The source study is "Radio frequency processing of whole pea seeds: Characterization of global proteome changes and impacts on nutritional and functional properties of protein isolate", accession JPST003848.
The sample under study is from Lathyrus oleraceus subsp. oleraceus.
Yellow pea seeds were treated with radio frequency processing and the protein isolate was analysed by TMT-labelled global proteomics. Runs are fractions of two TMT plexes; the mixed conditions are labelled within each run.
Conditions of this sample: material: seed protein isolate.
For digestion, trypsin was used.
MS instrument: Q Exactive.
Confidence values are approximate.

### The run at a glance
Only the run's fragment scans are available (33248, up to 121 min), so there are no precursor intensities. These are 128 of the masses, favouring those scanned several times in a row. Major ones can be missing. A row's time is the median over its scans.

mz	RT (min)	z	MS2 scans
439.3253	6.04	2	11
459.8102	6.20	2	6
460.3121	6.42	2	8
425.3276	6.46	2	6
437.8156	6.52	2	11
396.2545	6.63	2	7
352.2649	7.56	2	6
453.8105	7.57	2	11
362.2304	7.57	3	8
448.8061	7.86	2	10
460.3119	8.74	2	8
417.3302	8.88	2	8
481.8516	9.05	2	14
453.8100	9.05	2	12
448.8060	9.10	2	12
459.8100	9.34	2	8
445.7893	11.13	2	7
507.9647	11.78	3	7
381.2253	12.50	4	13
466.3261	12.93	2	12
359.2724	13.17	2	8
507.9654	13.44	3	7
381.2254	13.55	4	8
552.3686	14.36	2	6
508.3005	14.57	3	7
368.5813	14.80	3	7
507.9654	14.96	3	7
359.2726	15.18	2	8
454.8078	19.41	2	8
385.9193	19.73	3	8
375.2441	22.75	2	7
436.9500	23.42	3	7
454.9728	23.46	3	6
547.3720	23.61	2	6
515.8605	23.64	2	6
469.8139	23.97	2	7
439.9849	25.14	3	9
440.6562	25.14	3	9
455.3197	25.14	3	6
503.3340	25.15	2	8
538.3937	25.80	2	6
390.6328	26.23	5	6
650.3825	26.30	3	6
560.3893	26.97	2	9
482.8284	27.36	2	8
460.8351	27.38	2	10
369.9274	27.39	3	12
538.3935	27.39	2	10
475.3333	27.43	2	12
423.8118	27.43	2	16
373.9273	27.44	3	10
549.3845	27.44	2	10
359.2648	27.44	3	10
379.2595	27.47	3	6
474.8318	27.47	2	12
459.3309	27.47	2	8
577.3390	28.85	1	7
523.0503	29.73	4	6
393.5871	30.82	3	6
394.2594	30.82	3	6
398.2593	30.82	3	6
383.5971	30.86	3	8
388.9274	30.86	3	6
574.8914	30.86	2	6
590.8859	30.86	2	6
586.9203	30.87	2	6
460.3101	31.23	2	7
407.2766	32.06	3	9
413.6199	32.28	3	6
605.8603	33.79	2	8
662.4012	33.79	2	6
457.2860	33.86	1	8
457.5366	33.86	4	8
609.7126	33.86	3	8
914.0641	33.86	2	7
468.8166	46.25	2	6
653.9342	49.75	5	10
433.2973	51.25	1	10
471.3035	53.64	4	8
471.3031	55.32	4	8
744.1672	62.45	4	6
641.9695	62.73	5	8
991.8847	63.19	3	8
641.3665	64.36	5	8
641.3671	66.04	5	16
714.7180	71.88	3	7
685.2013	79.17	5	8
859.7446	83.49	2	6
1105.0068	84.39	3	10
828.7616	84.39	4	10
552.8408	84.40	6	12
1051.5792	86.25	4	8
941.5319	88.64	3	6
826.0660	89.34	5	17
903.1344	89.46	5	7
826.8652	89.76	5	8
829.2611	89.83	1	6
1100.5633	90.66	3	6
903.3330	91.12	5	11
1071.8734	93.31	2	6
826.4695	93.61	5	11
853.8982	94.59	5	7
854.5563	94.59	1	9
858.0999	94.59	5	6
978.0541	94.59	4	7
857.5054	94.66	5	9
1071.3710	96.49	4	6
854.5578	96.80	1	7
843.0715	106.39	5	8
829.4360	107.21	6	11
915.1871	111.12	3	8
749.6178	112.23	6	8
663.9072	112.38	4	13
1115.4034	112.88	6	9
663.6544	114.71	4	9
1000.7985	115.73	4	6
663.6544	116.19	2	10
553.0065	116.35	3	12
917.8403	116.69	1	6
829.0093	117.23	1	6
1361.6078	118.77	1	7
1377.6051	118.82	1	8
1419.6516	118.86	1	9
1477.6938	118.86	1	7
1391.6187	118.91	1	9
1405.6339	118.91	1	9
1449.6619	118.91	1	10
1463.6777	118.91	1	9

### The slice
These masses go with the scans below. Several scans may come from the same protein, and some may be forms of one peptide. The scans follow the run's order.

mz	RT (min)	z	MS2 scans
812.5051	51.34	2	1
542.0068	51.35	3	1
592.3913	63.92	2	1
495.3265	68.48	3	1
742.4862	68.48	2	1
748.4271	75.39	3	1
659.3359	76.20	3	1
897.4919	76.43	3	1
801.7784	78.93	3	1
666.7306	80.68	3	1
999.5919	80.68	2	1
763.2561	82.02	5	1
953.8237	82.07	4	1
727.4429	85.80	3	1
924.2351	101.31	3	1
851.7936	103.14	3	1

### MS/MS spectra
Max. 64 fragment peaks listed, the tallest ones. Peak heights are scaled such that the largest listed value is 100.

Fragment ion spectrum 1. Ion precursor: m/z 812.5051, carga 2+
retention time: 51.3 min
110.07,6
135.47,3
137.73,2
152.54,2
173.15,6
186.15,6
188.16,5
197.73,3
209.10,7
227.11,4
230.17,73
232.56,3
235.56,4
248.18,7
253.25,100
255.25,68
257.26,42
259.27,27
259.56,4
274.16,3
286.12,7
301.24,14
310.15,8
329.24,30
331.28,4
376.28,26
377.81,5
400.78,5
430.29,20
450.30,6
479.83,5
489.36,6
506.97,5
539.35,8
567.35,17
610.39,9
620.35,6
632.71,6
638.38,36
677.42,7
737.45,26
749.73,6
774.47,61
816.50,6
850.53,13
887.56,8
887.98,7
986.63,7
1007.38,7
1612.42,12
Fragment matches: 376.28 is y1 +K[TMT6plex], 489.36 is y2 +L, 677.42 is y4 +GM, 774.47 is y5 +P, 887.56 is y6 +L, 986.63 is y7 +V, 329.24 is b1 +[TMT6plex]-V, 430.29 is b2 +T, 567.35 is b3 +H, 638.38 is b4 +A, 737.45 is b5 +V, 850.53 is b6 +L, 301.24 is a1, 539.35 is a3, 610.39 is a4, 286.12 is int. PGM, 310.15 is int. THA, 110.07 is immonium H, 230.17 is tag ion
Peptide matches: {"[TMT6plex]-VTHAVLPGMLK[TMT6plex]": "99%"}
Source protein: Very-long-chain 3-oxoacyl-CoA reductase 1 (KIW84_052811, A0A9D4WR45)

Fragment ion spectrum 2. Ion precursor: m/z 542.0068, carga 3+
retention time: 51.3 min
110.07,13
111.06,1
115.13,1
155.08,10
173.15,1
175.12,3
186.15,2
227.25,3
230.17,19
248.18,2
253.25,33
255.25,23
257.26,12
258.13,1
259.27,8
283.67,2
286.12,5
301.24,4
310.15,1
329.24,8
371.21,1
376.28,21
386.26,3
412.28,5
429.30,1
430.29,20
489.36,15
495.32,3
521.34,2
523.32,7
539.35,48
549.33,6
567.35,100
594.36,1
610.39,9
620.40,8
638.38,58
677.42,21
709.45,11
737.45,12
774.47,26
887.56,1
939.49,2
The same neutral mass as scan 1, in a different charge state and at about the same time. Shared peaks include scan 1's b3, b4, b5, y1, y2, y4, y5 and y6.
Fragment matches: 376.28 is y1 +K[TMT6plex], 489.36 is y2 +L, 620.40 is y3 +M, 677.42 is y4 +G, 774.47 is y5 +P, 887.56 is y6 +L, 329.24 is b1 +[TMT6plex]-V, 430.29 is b2 +T, 567.35 is b3 +H, 638.38 is b4 +A, 737.45 is b5 +V, 412.28 is b2-H2O, 549.33 is b3-H2O, 301.24 is a1, 539.35 is a3, 610.39 is a4, 709.45 is a5, 155.08 is int. PG, 286.12 is int. PGM, 310.15 is int. THA, 110.07 is immonium H, 230.17 is tag ion
Peptide matches: {"[TMT6plex]-VTHAVLPGMLK[TMT6plex]": "99%"}
Source protein: Very-long-chain 3-oxoacyl-CoA reductase 1 (KIW84_052811, A0A9D4WR45)

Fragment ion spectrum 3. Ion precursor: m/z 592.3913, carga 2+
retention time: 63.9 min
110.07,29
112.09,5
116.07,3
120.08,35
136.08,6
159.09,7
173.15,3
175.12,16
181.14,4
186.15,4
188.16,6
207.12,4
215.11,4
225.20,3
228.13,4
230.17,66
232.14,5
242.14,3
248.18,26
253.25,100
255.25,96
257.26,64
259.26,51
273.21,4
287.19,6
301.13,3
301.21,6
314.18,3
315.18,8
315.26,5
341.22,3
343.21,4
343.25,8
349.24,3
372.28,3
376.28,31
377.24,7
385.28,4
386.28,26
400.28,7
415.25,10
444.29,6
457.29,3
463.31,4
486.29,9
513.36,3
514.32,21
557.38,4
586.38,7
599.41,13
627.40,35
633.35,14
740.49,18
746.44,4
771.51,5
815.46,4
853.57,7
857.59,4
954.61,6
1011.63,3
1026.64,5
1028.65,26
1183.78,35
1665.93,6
Fragment matches: 175.12 is y1 +R, 232.14 is y2 +G, 444.29 is y4 +LV, 557.38 is y5 +I, 287.19 is b1 +[TMT6plex]-G, 400.28 is b2 +L, 514.32 is b3 +N, 627.40 is b4 +L, 740.49 is b5 +I, 853.57 is b6 +L, 215.11 is y2-NH3, 314.18 is y3-NH3, 372.28 is a2, 599.41 is a4, 1183.78 is precursor, 112.09 is immonium R-NH3, 230.17 is tag ion
Peptide matches: {"[TMT6plex]-GLNLILVGR": "90%"}
Source protein: Very-long-chain 3-oxoacyl-CoA reductase 1 (KIW84_052811, A0A9D4WR45)

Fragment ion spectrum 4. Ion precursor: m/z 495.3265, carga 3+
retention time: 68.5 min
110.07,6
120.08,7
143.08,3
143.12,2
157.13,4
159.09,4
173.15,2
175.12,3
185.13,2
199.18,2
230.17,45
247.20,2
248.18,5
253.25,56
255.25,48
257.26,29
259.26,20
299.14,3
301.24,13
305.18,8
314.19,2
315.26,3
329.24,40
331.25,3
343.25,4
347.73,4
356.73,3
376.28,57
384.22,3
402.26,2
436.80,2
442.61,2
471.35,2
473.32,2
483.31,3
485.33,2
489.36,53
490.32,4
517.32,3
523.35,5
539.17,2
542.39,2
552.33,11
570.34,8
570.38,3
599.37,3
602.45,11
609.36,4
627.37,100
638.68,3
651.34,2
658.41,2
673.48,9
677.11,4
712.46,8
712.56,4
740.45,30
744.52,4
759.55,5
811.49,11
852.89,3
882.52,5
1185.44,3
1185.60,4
Fragment matches: 376.28 is y1 +K[TMT6plex], 489.36 is y2 +L, 602.45 is y3 +L, 673.48 is y4 +A, 744.52 is y5 +A, 329.24 is b1 +[TMT6plex]-V, 483.31 is b3 +PG, 570.34 is b4 +S, 627.37 is b5 +G, 740.45 is b6 +I, 811.49 is b7 +A, 882.52 is b8 +A, 471.35 is y2-H2O, 552.33 is b4-H2O, 609.36 is b5-H2O, 301.24 is a1, 599.37 is a5, 712.46 is a6, 143.08 is int. AA, 157.13 is int. IA-CO, 185.13 is int. IA, 299.14 is int. PGSG, 230.17 is tag ion
Peptide matches: {"[TMT6plex]-VPGSGIAALLK[TMT6plex]": "99%"}
Source protein: Prohibitin (KIW84_073807, A0A9D4VPM9)

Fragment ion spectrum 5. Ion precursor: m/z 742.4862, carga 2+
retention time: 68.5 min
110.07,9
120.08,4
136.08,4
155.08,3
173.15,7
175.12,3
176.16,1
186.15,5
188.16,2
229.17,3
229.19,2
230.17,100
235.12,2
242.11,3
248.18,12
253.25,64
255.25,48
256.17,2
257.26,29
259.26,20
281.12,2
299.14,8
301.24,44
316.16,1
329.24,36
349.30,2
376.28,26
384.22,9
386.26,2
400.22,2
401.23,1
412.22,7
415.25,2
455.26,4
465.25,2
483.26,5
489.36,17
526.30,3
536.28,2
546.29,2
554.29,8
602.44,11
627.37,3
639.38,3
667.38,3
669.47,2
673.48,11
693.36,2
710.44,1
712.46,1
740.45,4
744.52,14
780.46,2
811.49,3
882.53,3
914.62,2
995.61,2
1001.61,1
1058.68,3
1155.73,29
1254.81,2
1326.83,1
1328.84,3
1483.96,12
The same neutral mass as scan 4, in a different charge state and at about the same time. The peaks in common include scan 4's b6, b7, b8, y1, y2, y3, y4 and y5.
Fragment matches: 376.28 is y1 +K[TMT6plex], 489.36 is y2 +L, 602.44 is y3 +L, 673.48 is y4 +A, 744.52 is y5 +A, 914.62 is y7 +GI, 1058.68 is y9 +GS, 1155.73 is y10 +P, 329.24 is b1 +[TMT6plex]-V, 627.37 is b5, 740.45 is b6 +I, 811.49 is b7 +A, 882.53 is b8 +A, 995.61 is b9 +L, 301.24 is a1, 712.46 is a6, 1483.96 is precursor, 242.11 is int. PGS, 256.17 is int. IAA, 299.14 is int. PGSG, 412.22 is int. PGSGI, 483.26 is int. PGSGIA, 230.17 is tag ion
Peptide matches: {"[TMT6plex]-VPGSGIAALLK[TMT6plex]": "99%"}
Source protein: Prohibitin (KIW84_073807, A0A9D4VPM9)

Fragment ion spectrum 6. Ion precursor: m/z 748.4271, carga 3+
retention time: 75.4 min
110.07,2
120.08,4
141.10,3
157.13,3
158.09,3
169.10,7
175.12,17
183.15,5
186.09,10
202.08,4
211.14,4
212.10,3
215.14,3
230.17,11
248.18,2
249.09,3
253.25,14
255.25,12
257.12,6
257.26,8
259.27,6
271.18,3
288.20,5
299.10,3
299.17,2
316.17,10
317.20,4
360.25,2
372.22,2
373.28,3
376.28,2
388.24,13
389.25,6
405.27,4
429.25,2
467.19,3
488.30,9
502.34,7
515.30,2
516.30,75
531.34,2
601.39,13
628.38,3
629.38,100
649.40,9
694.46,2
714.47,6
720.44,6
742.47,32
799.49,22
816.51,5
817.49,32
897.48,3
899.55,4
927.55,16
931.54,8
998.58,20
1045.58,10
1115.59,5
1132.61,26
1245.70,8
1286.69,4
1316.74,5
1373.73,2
Fragment matches: 175.12 is y1 +R, 288.20 is y2 +L, 389.25 is y3 +T, 502.34 is y4 +I, 649.40 is y5 +F, 720.44 is y6 +A, 817.49 is y7 +P, 931.54 is y8 +N, 1045.58 is y9 +N, 1132.61 is y10 +S, 1245.70 is y11 +I, 1316.74 is y12 +A, 317.20 is b1 +[TMT6plex]-S, 388.24 is b2 +A, 516.30 is b3 +Q, 629.38 is b4 +L, 742.47 is b5 +I, 799.49 is b6 +G, 927.55 is b7 +Q, 998.58 is b8 +A, 158.09 is y1-NH3, 271.18 is y2-NH3, 372.22 is y3-NH3, 1115.59 is y10-NH3, 360.25 is a2, 488.30 is a3, 601.39 is a4, 714.47 is a5, 899.55 is a7, 141.10 is int. PA-CO, 169.10 is int. PA, 186.09 is int. GQ, 202.08 is int. SN, 212.10 is int. NP, 215.14 is int. IT, 257.12 is int. GQA, 299.17 is int. IGQ, 316.17 is int. PAF, 429.25 is int. PAFI, 120.08 is immonium F, 230.17 is tag ion
Peptide matches: {"[TMT6plex]-SAQLIGQAISNNPAFITLR": "99%"}
Source protein: Prohibitin (KIW84_073807, A0A9D4VPM9)

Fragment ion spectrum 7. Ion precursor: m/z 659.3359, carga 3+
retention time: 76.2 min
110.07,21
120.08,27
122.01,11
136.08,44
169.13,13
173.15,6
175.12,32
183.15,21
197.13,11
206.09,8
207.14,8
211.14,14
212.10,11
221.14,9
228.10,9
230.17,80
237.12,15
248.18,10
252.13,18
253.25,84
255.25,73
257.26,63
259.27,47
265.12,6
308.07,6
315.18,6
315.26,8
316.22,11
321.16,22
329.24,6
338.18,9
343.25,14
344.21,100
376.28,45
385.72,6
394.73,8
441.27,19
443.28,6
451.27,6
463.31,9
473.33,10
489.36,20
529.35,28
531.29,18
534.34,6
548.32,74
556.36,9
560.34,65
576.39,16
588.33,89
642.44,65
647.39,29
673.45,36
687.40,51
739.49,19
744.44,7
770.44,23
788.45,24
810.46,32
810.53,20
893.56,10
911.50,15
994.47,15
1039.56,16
Fragment matches: 175.12 is y1 +R, 338.18 is y2 +Y, 451.27 is y3 +I, 548.32 is y4 +P, 647.39 is y5 +V, 810.46 is y6 +Y, 911.50 is y7 +T, 1039.56 is y9 +GA, 344.21 is b1 +[+229.1629]-N, 441.27 is b2 +P, 588.33 is b3 +F, 687.40 is b4 +V, 788.45 is b5 +T, 994.47 is b7 +C[+45.9877]G, 321.16 is y2-NH3, 531.29 is y4-NH3, 770.44 is b5-H2O, 316.22 is a1, 560.34 is a3, 169.13 is int. VP-CO, 183.15 is int. PI-CO, 197.13 is int. VP, 211.14 is int. PI, 237.12 is int. TY-CO, 265.12 is int. TY, 308.07 is int. TC[+45.9877]G, 120.08 is immonium F, 136.08 is immonium Y, 230.17 is tag ion
Peptide matches: {"[+229.1629]-NPFVTC[+45.9877]GATYVPIYR": "90%"}
Source protein: Coatomer subunit alpha (KIW84_064712, A0A9D4WCI4)

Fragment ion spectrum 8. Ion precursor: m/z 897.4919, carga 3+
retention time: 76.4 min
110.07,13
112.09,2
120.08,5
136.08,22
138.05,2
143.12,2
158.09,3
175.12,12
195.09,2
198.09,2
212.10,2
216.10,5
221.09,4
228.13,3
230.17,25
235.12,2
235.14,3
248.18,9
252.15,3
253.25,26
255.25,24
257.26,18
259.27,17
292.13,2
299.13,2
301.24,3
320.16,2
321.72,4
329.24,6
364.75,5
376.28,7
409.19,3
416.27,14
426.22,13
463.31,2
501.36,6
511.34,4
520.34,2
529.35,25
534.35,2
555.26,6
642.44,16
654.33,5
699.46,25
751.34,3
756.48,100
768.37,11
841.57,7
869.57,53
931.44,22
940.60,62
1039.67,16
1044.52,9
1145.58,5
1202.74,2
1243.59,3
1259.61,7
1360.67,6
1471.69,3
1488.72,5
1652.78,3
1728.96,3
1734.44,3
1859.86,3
Fragment matches: 175.12 is y1 +R, 426.22 is y4 +GGH, 555.26 is y5 +E, 654.33 is y6 +V, 768.37 is y7 +N, 931.44 is y8 +Y, 1044.52 is y9 +L, 1145.58 is y10 +T, 1259.61 is y11 +N, 1360.67 is y12 +T, 1488.72 is y14 +GA, 329.24 is b1 +[TMT6plex]-V, 416.27 is b2 +S, 529.35 is b3 +I, 642.44 is b4 +I, 699.46 is b5 +G, 756.48 is b6 +G, 869.57 is b7 +L, 940.60 is b8 +A, 1039.67 is b9 +V, 1202.74 is b10 +Y, 158.09 is y1-NH3, 409.19 is y4-NH3, 751.34 is y7-NH3, 1471.69 is y14-NH3, 511.34 is b3-H2O, 301.24 is a1, 501.36 is a3, 841.57 is a7, 195.09 is int. GH, 198.09 is int. TN-H2O, 216.10 is int. TN, 221.09 is int. YG, 228.13 is int. IGG, 292.13 is int. YGA, 320.16 is int. VYG, 110.07 is immonium H, 112.09 is immonium R-NH3, 136.08 is immonium Y, 230.17 is tag ion
Peptide matches: {"[TMT6plex]-VSIIGGLAVYGATNTLYNVEGGHR": "99%"}
Source protein: Prohibitin (KIW84_073807, A0A9D4VPM9)

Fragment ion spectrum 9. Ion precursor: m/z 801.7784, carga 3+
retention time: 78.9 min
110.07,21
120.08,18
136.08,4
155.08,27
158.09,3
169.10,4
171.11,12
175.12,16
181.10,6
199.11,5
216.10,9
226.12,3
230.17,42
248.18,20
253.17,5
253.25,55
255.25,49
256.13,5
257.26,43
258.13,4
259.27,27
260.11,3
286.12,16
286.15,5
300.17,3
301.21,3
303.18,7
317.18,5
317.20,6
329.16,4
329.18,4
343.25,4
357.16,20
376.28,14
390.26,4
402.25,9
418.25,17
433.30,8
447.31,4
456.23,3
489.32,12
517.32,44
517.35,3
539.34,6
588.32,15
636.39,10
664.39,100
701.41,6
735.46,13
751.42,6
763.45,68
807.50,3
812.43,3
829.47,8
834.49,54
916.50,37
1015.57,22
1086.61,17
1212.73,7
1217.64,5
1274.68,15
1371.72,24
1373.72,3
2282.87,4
Fragment matches: 175.12 is y1 +R, 303.18 is y2 +Q, 402.25 is y3 +V, 588.32 is y4 +W, 701.41 is y5 +I, 829.47 is y6 +Q, 916.50 is y7 +S, 1015.57 is y8 +V, 1086.61 is y9 +A, 1217.64 is y10 +M, 1274.68 is y11 +G, 1371.72 is y12 +P, 317.20 is b1 +[TMT6plex]-S, 418.25 is b2 +T, 517.32 is b3 +V, 664.39 is b4 +F, 763.45 is b5 +V, 834.49 is b6 +A, 158.09 is y1-NH3, 286.15 is y2-NH3, 390.26 is a2, 489.32 is a3, 636.39 is a4, 735.46 is a5, 155.08 is int. PG, 169.10 is int. AP, 171.11 is int. VA, 181.10 is int. PT-H2O, 199.11 is int. PT, 216.10 is int. SQ, 256.13 is int. TPG, 260.11 is int. GMA, 286.12 is int. PGM, 300.17 is int. IW, 329.18 is int. SQI, 357.16 is int. PGMA, 456.23 is int. PGMAV, 120.08 is immonium F, 230.17 is tag ion
Peptide matches: {"[TMT6plex]-STVFVAPTPGMAVSQIWVQR": "99%"}
Source protein: a variant or close relative of Coatomer subunit alpha (KIW84_064712, A0A9D4WCI4)

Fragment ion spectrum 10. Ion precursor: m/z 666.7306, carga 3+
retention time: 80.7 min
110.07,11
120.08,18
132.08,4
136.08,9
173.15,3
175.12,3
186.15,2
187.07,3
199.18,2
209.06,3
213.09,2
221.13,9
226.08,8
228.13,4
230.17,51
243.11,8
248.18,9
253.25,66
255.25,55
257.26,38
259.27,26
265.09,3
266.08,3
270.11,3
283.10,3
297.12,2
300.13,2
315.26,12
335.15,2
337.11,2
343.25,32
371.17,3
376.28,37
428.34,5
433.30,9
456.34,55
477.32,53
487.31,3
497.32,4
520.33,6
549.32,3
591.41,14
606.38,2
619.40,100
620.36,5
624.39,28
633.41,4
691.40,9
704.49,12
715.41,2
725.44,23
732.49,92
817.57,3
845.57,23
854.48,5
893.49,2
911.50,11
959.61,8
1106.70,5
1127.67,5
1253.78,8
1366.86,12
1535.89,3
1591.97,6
Fragment matches: 376.28 is y1 +K[TMT6plex], 477.32 is y2 +T, 624.39 is y3 +F, 725.44 is y4 +T, 854.48 is y5 +E, 911.50 is y6 +G, 343.25 is b1 +[TMT6plex]-L, 456.34 is b2 +L, 619.40 is b3 +Y, 732.49 is b4 +L, 845.57 is b5 +L, 959.61 is b6 +N, 606.38 is y3-H2O, 893.49 is y6-H2O, 1127.67 is b8-NH3, 315.26 is a1, 428.34 is a2, 591.41 is a3, 704.49 is a4, 817.57 is a5, 187.07 is int. GE, 228.13 is int. LN, 243.11 is int. NQ, 300.13 is int. NQG, 120.08 is immonium F, 136.08 is immonium Y, 230.17 is tag ion
Peptide matches: {"[TMT6plex]-LLYLLNQGETFTK[TMT6plex]": "99%"}
Source protein: Coatomer subunit gamma (KIW84_074296, A0A9D4ZWN5)

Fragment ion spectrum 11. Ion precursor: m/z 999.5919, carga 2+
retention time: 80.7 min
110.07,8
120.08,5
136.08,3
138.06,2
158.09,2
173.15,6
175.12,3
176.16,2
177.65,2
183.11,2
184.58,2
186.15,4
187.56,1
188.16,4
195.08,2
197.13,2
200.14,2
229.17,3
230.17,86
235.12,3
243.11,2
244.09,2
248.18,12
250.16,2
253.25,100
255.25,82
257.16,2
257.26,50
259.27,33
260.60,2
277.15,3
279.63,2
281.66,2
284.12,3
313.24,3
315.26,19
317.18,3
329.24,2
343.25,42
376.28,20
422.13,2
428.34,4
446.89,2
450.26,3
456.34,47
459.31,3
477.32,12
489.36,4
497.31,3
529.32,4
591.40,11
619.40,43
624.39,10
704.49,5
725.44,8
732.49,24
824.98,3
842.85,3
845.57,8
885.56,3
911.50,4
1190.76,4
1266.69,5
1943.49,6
Same neutral mass as scan 10, in a different charge state and at about the same time. The peaks in common include scan 10's b3, b4, b5, y1, y2, y3, y4 and y6.
Fragment matches: 376.28 is y1 +K[TMT6plex], 477.32 is y2 +T, 624.39 is y3 +F, 725.44 is y4 +T, 911.50 is y6 +GE, 1266.69 is y9 +LNQ, 343.25 is b1 +[TMT6plex]-L, 456.34 is b2 +L, 619.40 is b3 +Y, 732.49 is b4 +L, 845.57 is b5 +L, 459.31 is y2-H2O, 315.26 is a1, 428.34 is a2, 591.40 is a3, 704.49 is a4, 120.08 is immonium F, 136.08 is immonium Y, 230.17 is tag ion
Peptide matches: {"[TMT6plex]-LLYLLNQGETFTK[TMT6plex]": "99%"}
Source protein: Coatomer subunit gamma (KIW84_074296, A0A9D4ZWN5)

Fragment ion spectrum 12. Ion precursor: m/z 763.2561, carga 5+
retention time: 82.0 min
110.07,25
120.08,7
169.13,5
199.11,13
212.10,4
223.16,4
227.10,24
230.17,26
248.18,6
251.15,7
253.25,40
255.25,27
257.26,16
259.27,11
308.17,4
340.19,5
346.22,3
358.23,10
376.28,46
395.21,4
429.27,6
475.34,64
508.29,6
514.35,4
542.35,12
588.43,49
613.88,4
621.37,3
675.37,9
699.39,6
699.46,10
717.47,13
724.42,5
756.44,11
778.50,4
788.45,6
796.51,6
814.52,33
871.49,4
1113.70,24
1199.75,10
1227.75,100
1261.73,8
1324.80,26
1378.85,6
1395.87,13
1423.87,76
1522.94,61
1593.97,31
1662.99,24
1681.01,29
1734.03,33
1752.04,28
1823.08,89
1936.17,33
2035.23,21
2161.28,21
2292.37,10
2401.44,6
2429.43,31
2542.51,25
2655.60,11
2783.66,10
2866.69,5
Fragment matches: 376.28 is y1 +K[TMT6plex], 475.34 is y2 +V, 588.43 is y3 +I, 717.47 is y4 +E, 814.52 is y5 +P, 358.23 is b1 +[TMT6plex]-Q, 429.27 is b2 +A, 542.35 is b3 +I, 756.44 is b5 +VD, 1113.70 is b6 +K[TMT6plex], 1227.75 is b7 +N, 1324.80 is b8 +P, 1423.87 is b9 +V, 1522.94 is b10 +V, 1593.97 is b11 +A, 1681.01 is b12 +S, 1752.04 is b13 +A, 1823.08 is b14 +A, 1936.17 is b15 +L, 2035.23 is b16 +V, 2292.37 is b19 +SGI, 2429.43 is b20 +H, 2542.51 is b21 +L, 2655.60 is b22 +L, 2783.66 is b23 +Q, 699.46 is y4-H2O, 796.51 is y5-H2O, 1662.99 is b12-H2O, 1734.03 is b13-H2O, 2161.28 is b18-H2O, 2866.69 is b24-H2O, 514.35 is a3, 1199.75 is a7, 1395.87 is a9, 2401.44 is a20, 199.11 is int. PE-CO, 212.10 is int. NP, 223.16 is int. IH-CO, 227.10 is int. PE, 251.15 is int. IH, 308.17 is int. GIH, 340.19 is int. PEI, 395.21 is int. SGIH, 110.07 is immonium H, 230.17 is tag ion
Peptide matches: {"[TMT6plex]-QAIVDK[TMT6plex]NPVVASAALVSGIHLLQTNPEIVK[TMT6plex]": "99%"}
Source protein: Coatomer subunit gamma (KIW84_074296, A0A9D4ZWN5)

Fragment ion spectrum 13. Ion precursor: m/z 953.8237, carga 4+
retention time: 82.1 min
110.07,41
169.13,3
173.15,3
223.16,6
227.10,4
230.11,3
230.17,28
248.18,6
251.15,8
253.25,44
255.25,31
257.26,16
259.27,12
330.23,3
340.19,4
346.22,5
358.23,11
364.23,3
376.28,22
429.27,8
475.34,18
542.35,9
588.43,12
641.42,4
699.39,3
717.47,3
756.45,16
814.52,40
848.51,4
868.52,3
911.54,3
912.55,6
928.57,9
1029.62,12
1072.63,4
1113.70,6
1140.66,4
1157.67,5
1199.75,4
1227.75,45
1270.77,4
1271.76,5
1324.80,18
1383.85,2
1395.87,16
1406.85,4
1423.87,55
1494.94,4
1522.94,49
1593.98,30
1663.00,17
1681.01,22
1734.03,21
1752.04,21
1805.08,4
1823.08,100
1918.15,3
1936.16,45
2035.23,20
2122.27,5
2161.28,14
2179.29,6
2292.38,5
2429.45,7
Same neutral mass as scan 12, at another charge and at about the same time. Recurring here: that scan's b16, b19, b20, y1, y2, y3, y4 and y5.
Fragment matches: 376.28 is y1 +K[TMT6plex], 475.34 is y2 +V, 588.43 is y3 +I, 717.47 is y4 +E, 814.52 is y5 +P, 928.57 is y6 +N, 1029.62 is y7 +T, 1157.67 is y8 +Q, 1270.77 is y9 +L, 1383.85 is y10 +L, 358.23 is b1 +[TMT6plex]-Q, 429.27 is b2 +A, 542.35 is b3 +I, 641.42 is b4 +V, 756.45 is b5 +D, 1113.70 is b6 +K[TMT6plex], 1227.75 is b7 +N, 1324.80 is b8 +P, 1423.87 is b9 +V, 1522.94 is b10 +V, 1593.98 is b11 +A, 1681.01 is b12 +S, 1752.04 is b13 +A, 1823.08 is b14 +A, 1936.16 is b15 +L, 2035.23 is b16 +V, 2122.27 is b17 +S, 2179.29 is b18 +G, 2292.38 is b19 +I, 2429.45 is b20 +H, 1271.76 is b21++ +L, 911.54 is y6-NH3, 1140.66 is y8-NH3, 1406.85 is b9-NH3, 1663.00 is b12-H2O, 1734.03 is b13-H2O, 1805.08 is b14-H2O, 1918.15 is b15-H2O, 2161.28 is b18-H2O, 330.23 is a1, 1199.75 is a7, 1395.87 is a9, 1494.94 is a10, 223.16 is int. IH-CO, 227.10 is int. PE, 230.11 is int. QT, 251.15 is int. IH, 340.19 is int. PEI, 364.23 is int. IHL, 110.07 is immonium H, 230.17 is tag ion
Peptide matches: {"[TMT6plex]-QAIVDK[TMT6plex]NPVVASAALVSGIHLLQTNPEIVK[TMT6plex]": "99%"}
Source protein: Coatomer subunit gamma (KIW84_074296, A0A9D4ZWN5)

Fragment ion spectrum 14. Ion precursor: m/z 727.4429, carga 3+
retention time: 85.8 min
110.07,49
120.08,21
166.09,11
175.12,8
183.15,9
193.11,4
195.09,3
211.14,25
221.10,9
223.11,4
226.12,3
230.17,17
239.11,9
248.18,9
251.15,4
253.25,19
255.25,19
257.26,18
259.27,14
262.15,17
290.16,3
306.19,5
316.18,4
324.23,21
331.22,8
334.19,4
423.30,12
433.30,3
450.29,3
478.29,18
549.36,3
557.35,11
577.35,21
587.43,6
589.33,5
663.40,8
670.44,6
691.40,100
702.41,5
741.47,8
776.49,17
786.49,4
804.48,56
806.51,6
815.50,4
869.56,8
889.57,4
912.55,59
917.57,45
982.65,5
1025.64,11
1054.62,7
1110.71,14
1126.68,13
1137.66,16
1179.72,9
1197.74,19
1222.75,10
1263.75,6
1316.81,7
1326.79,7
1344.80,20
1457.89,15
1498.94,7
Fragment matches: 175.12 is y1 +R, 262.15 is y2 +S, 589.33 is y5 +VVE, 702.41 is y6 +I, 815.50 is y7 +L, 912.55 is y8 +P, 1025.64 is y9 +I, 1126.68 is y10 +T, 1263.75 is y11 +H, 331.22 is b1 +[TMT6plex]-T, 478.29 is b2 +F, 577.35 is b3 +V, 691.40 is b4 +N, 804.48 is b5 +I, 917.57 is b6 +L, 1054.62 is b7 +H, 1137.66 is b8-H2O, 450.29 is a2, 549.36 is a3, 663.40 is a4, 776.49 is a5, 889.57 is a6, 183.15 is int. IP-CO, 211.14 is int. IP, 221.10 is int. HT-H2O, 239.11 is int. HT, 251.15 is int. LH, 324.23 is int. IPL, 423.30 is int. PLIV, 110.07 is immonium H, 120.08 is immonium F, 230.17 is tag ion
Peptide matches: {"[TMT6plex]-TFVNILHTIPLIVVESR": "99%"}
Source protein: Coatomer subunit alpha (KIW84_064712, A0A9D4WCI4)

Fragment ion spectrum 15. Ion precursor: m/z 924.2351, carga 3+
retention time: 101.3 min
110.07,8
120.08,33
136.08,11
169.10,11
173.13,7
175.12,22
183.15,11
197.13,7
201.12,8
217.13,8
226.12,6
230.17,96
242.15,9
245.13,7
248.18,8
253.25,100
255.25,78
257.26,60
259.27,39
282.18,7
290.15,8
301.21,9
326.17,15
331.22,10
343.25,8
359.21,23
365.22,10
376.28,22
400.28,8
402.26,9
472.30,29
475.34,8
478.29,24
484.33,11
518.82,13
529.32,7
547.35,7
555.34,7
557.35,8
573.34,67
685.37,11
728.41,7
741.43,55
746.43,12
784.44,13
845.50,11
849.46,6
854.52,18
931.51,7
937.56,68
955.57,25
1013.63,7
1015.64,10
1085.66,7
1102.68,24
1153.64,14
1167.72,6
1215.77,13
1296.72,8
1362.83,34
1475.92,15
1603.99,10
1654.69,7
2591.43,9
Fragment matches: 175.12 is y1 +R, 484.33 is y4 +PVL, 1015.64 is y7 +SSK[TMT6plex], 1102.68 is y8 +S, 1215.77 is y9 +L, 1362.83 is y10 +F, 1475.92 is y11 +L, 1603.99 is y12 +Q, 359.21 is b1 +[TMT6plex]-E, 472.30 is b2 +L, 573.34 is b3 +T, 741.43 is b5 +PA, 854.52 is b6 +I, 955.57 is b7 +T, 1167.72 is b9 +VL, 1085.66 is y8-NH3, 555.34 is b3-H2O, 937.56 is b7-H2O, 331.22 is a1, 282.18 is int. PAI, 120.08 is immonium F, 230.17 is tag ion
Peptide matches: {"[TMT6plex]-ELTPAITVLQLFLSSSK[TMT6plex]PVLR": "99%"}
Source protein: Coatomer subunit gamma (KIW84_074296, A0A9D4ZWN5)

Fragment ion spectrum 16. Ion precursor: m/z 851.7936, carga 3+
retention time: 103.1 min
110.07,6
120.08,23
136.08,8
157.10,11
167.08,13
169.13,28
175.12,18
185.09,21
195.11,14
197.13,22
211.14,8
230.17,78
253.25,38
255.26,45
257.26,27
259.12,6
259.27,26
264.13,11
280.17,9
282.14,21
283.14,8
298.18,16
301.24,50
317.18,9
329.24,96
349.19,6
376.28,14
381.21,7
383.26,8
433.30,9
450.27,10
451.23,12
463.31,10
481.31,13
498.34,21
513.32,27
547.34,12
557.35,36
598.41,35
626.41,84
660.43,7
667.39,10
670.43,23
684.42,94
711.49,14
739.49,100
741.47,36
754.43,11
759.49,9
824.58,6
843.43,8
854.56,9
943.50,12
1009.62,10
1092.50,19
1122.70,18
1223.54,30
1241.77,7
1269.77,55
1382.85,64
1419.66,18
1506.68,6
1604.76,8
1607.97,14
Fragment matches: 175.12 is y1 +R, 498.34 is y4 +PLL, 684.42 is y5 +W, 943.50 is y8 +GSD, 1092.50 is y9 +C[+45.9877], 1223.54 is y10 +M, 1419.66 is y12 +PV, 1506.68 is y13 +S, 329.24 is b1 +[+229.1629]-V, 513.32 is b3 +PS, 626.41 is b4 +L, 739.49 is b5 +L, 481.31 is y4-NH3, 667.39 is y5-NH3, 301.24 is a1, 598.41 is a4, 711.49 is a5, 264.13 is int. PPS-H2O, 280.17 is int. PSL-H2O, 282.14 is int. PPS, 298.18 is int. PSL, 381.21 is int. PSPV, 230.17 is tag ion
Peptide matches: {"[+229.1629]-VPSLLIPPSPVMC[+45.9877]GSDWPLLR with an M+1 precursor": "90%"}
Source protein: Coatomer subunit alpha (KIW84_064712, A0A9D4WCI4)

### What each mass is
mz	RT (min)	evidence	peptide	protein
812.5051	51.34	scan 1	[TMT6plex]-VTHAVLPGMLK[TMT6plex]	Very-long-chain 3-oxoacyl-CoA reductase 1 (A0A9D4WR45)
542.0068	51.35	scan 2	[TMT6plex]-VTHAVLPGMLK[TMT6plex]	Very-long-chain 3-oxoacyl-CoA reductase 1 (A0A9D4WR45)
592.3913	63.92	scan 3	[TMT6plex]-GLNLILVGR	Very-long-chain 3-oxoacyl-CoA reductase 1 (A0A9D4WR45)
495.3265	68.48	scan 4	[TMT6plex]-VPGSGIAALLK[TMT6plex]	Prohibitin (A0A9D4VPM9)
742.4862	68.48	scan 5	[TMT6plex]-VPGSGIAALLK[TMT6plex]	Prohibitin (A0A9D4VPM9)
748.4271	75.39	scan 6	[TMT6plex]-SAQLIGQAISNNPAFITLR	Prohibitin (A0A9D4VPM9)
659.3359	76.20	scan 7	[+229.1629]-NPFVTC[+45.9877]GATYVPIYR	Coatomer subunit alpha (A0A9D4WCI4)
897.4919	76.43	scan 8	[TMT6plex]-VSIIGGLAVYGATNTLYNVEGGHR	Prohibitin (A0A9D4VPM9)
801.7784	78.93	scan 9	[TMT6plex]-STVFVAPTPGMAVSQIWVQR	a variant or close relative of Coatomer subunit alpha (A0A9D4WCI4)
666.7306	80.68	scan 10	[TMT6plex]-LLYLLNQGETFTK[TMT6plex]	Coatomer subunit gamma (A0A9D4ZWN5)
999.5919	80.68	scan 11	[TMT6plex]-LLYLLNQGETFTK[TMT6plex]	Coatomer subunit gamma (A0A9D4ZWN5)
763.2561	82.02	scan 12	[TMT6plex]-QAIVDK[TMT6plex]NPVVASAALVSGIHLLQTNPEIVK[TMT6plex]	Coatomer subunit gamma (A0A9D4ZWN5)
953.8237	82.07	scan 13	[TMT6plex]-QAIVDK[TMT6plex]NPVVASAALVSGIHLLQTNPEIVK[TMT6plex]	Coatomer subunit gamma (A0A9D4ZWN5)
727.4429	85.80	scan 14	[TMT6plex]-TFVNILHTIPLIVVESR	Coatomer subunit alpha (A0A9D4WCI4)
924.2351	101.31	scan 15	[TMT6plex]-ELTPAITVLQLFLSSSK[TMT6plex]PVLR	Coatomer subunit gamma (A0A9D4ZWN5)
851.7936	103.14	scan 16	[+229.1629]-VPSLLIPPSPVMC[+45.9877]GSDWPLLR with an M+1 precursor	Coatomer subunit alpha (A0A9D4WCI4)

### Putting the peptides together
- Scans 1, 2 and 3: 2 peptides of Very-long-chain 3-oxoacyl-CoA reductase 1 (KIW84_052811, A0A9D4WR45). These scans cover residues 77-85 and 172-182 of its 320 residues.
- Scans 4, 5, 6 and 8: 3 peptides of Prohibitin (KIW84_073807, A0A9D4VPM9). These scans cover residues 11-45 and 230-248 of its 289 residues.
- Scans 7, 9, 14 and 16: 4 peptides of Coatomer subunit alpha (KIW84_064712, A0A9D4WCI4) or of its close relatives.
- Scans 10, 11, 12, 13 and 15: 3 peptides of Coatomer subunit gamma (KIW84_074296, A0A9D4ZWN5). These scans cover residues 53-65, 148-177 and 289-309 of its 884 residues.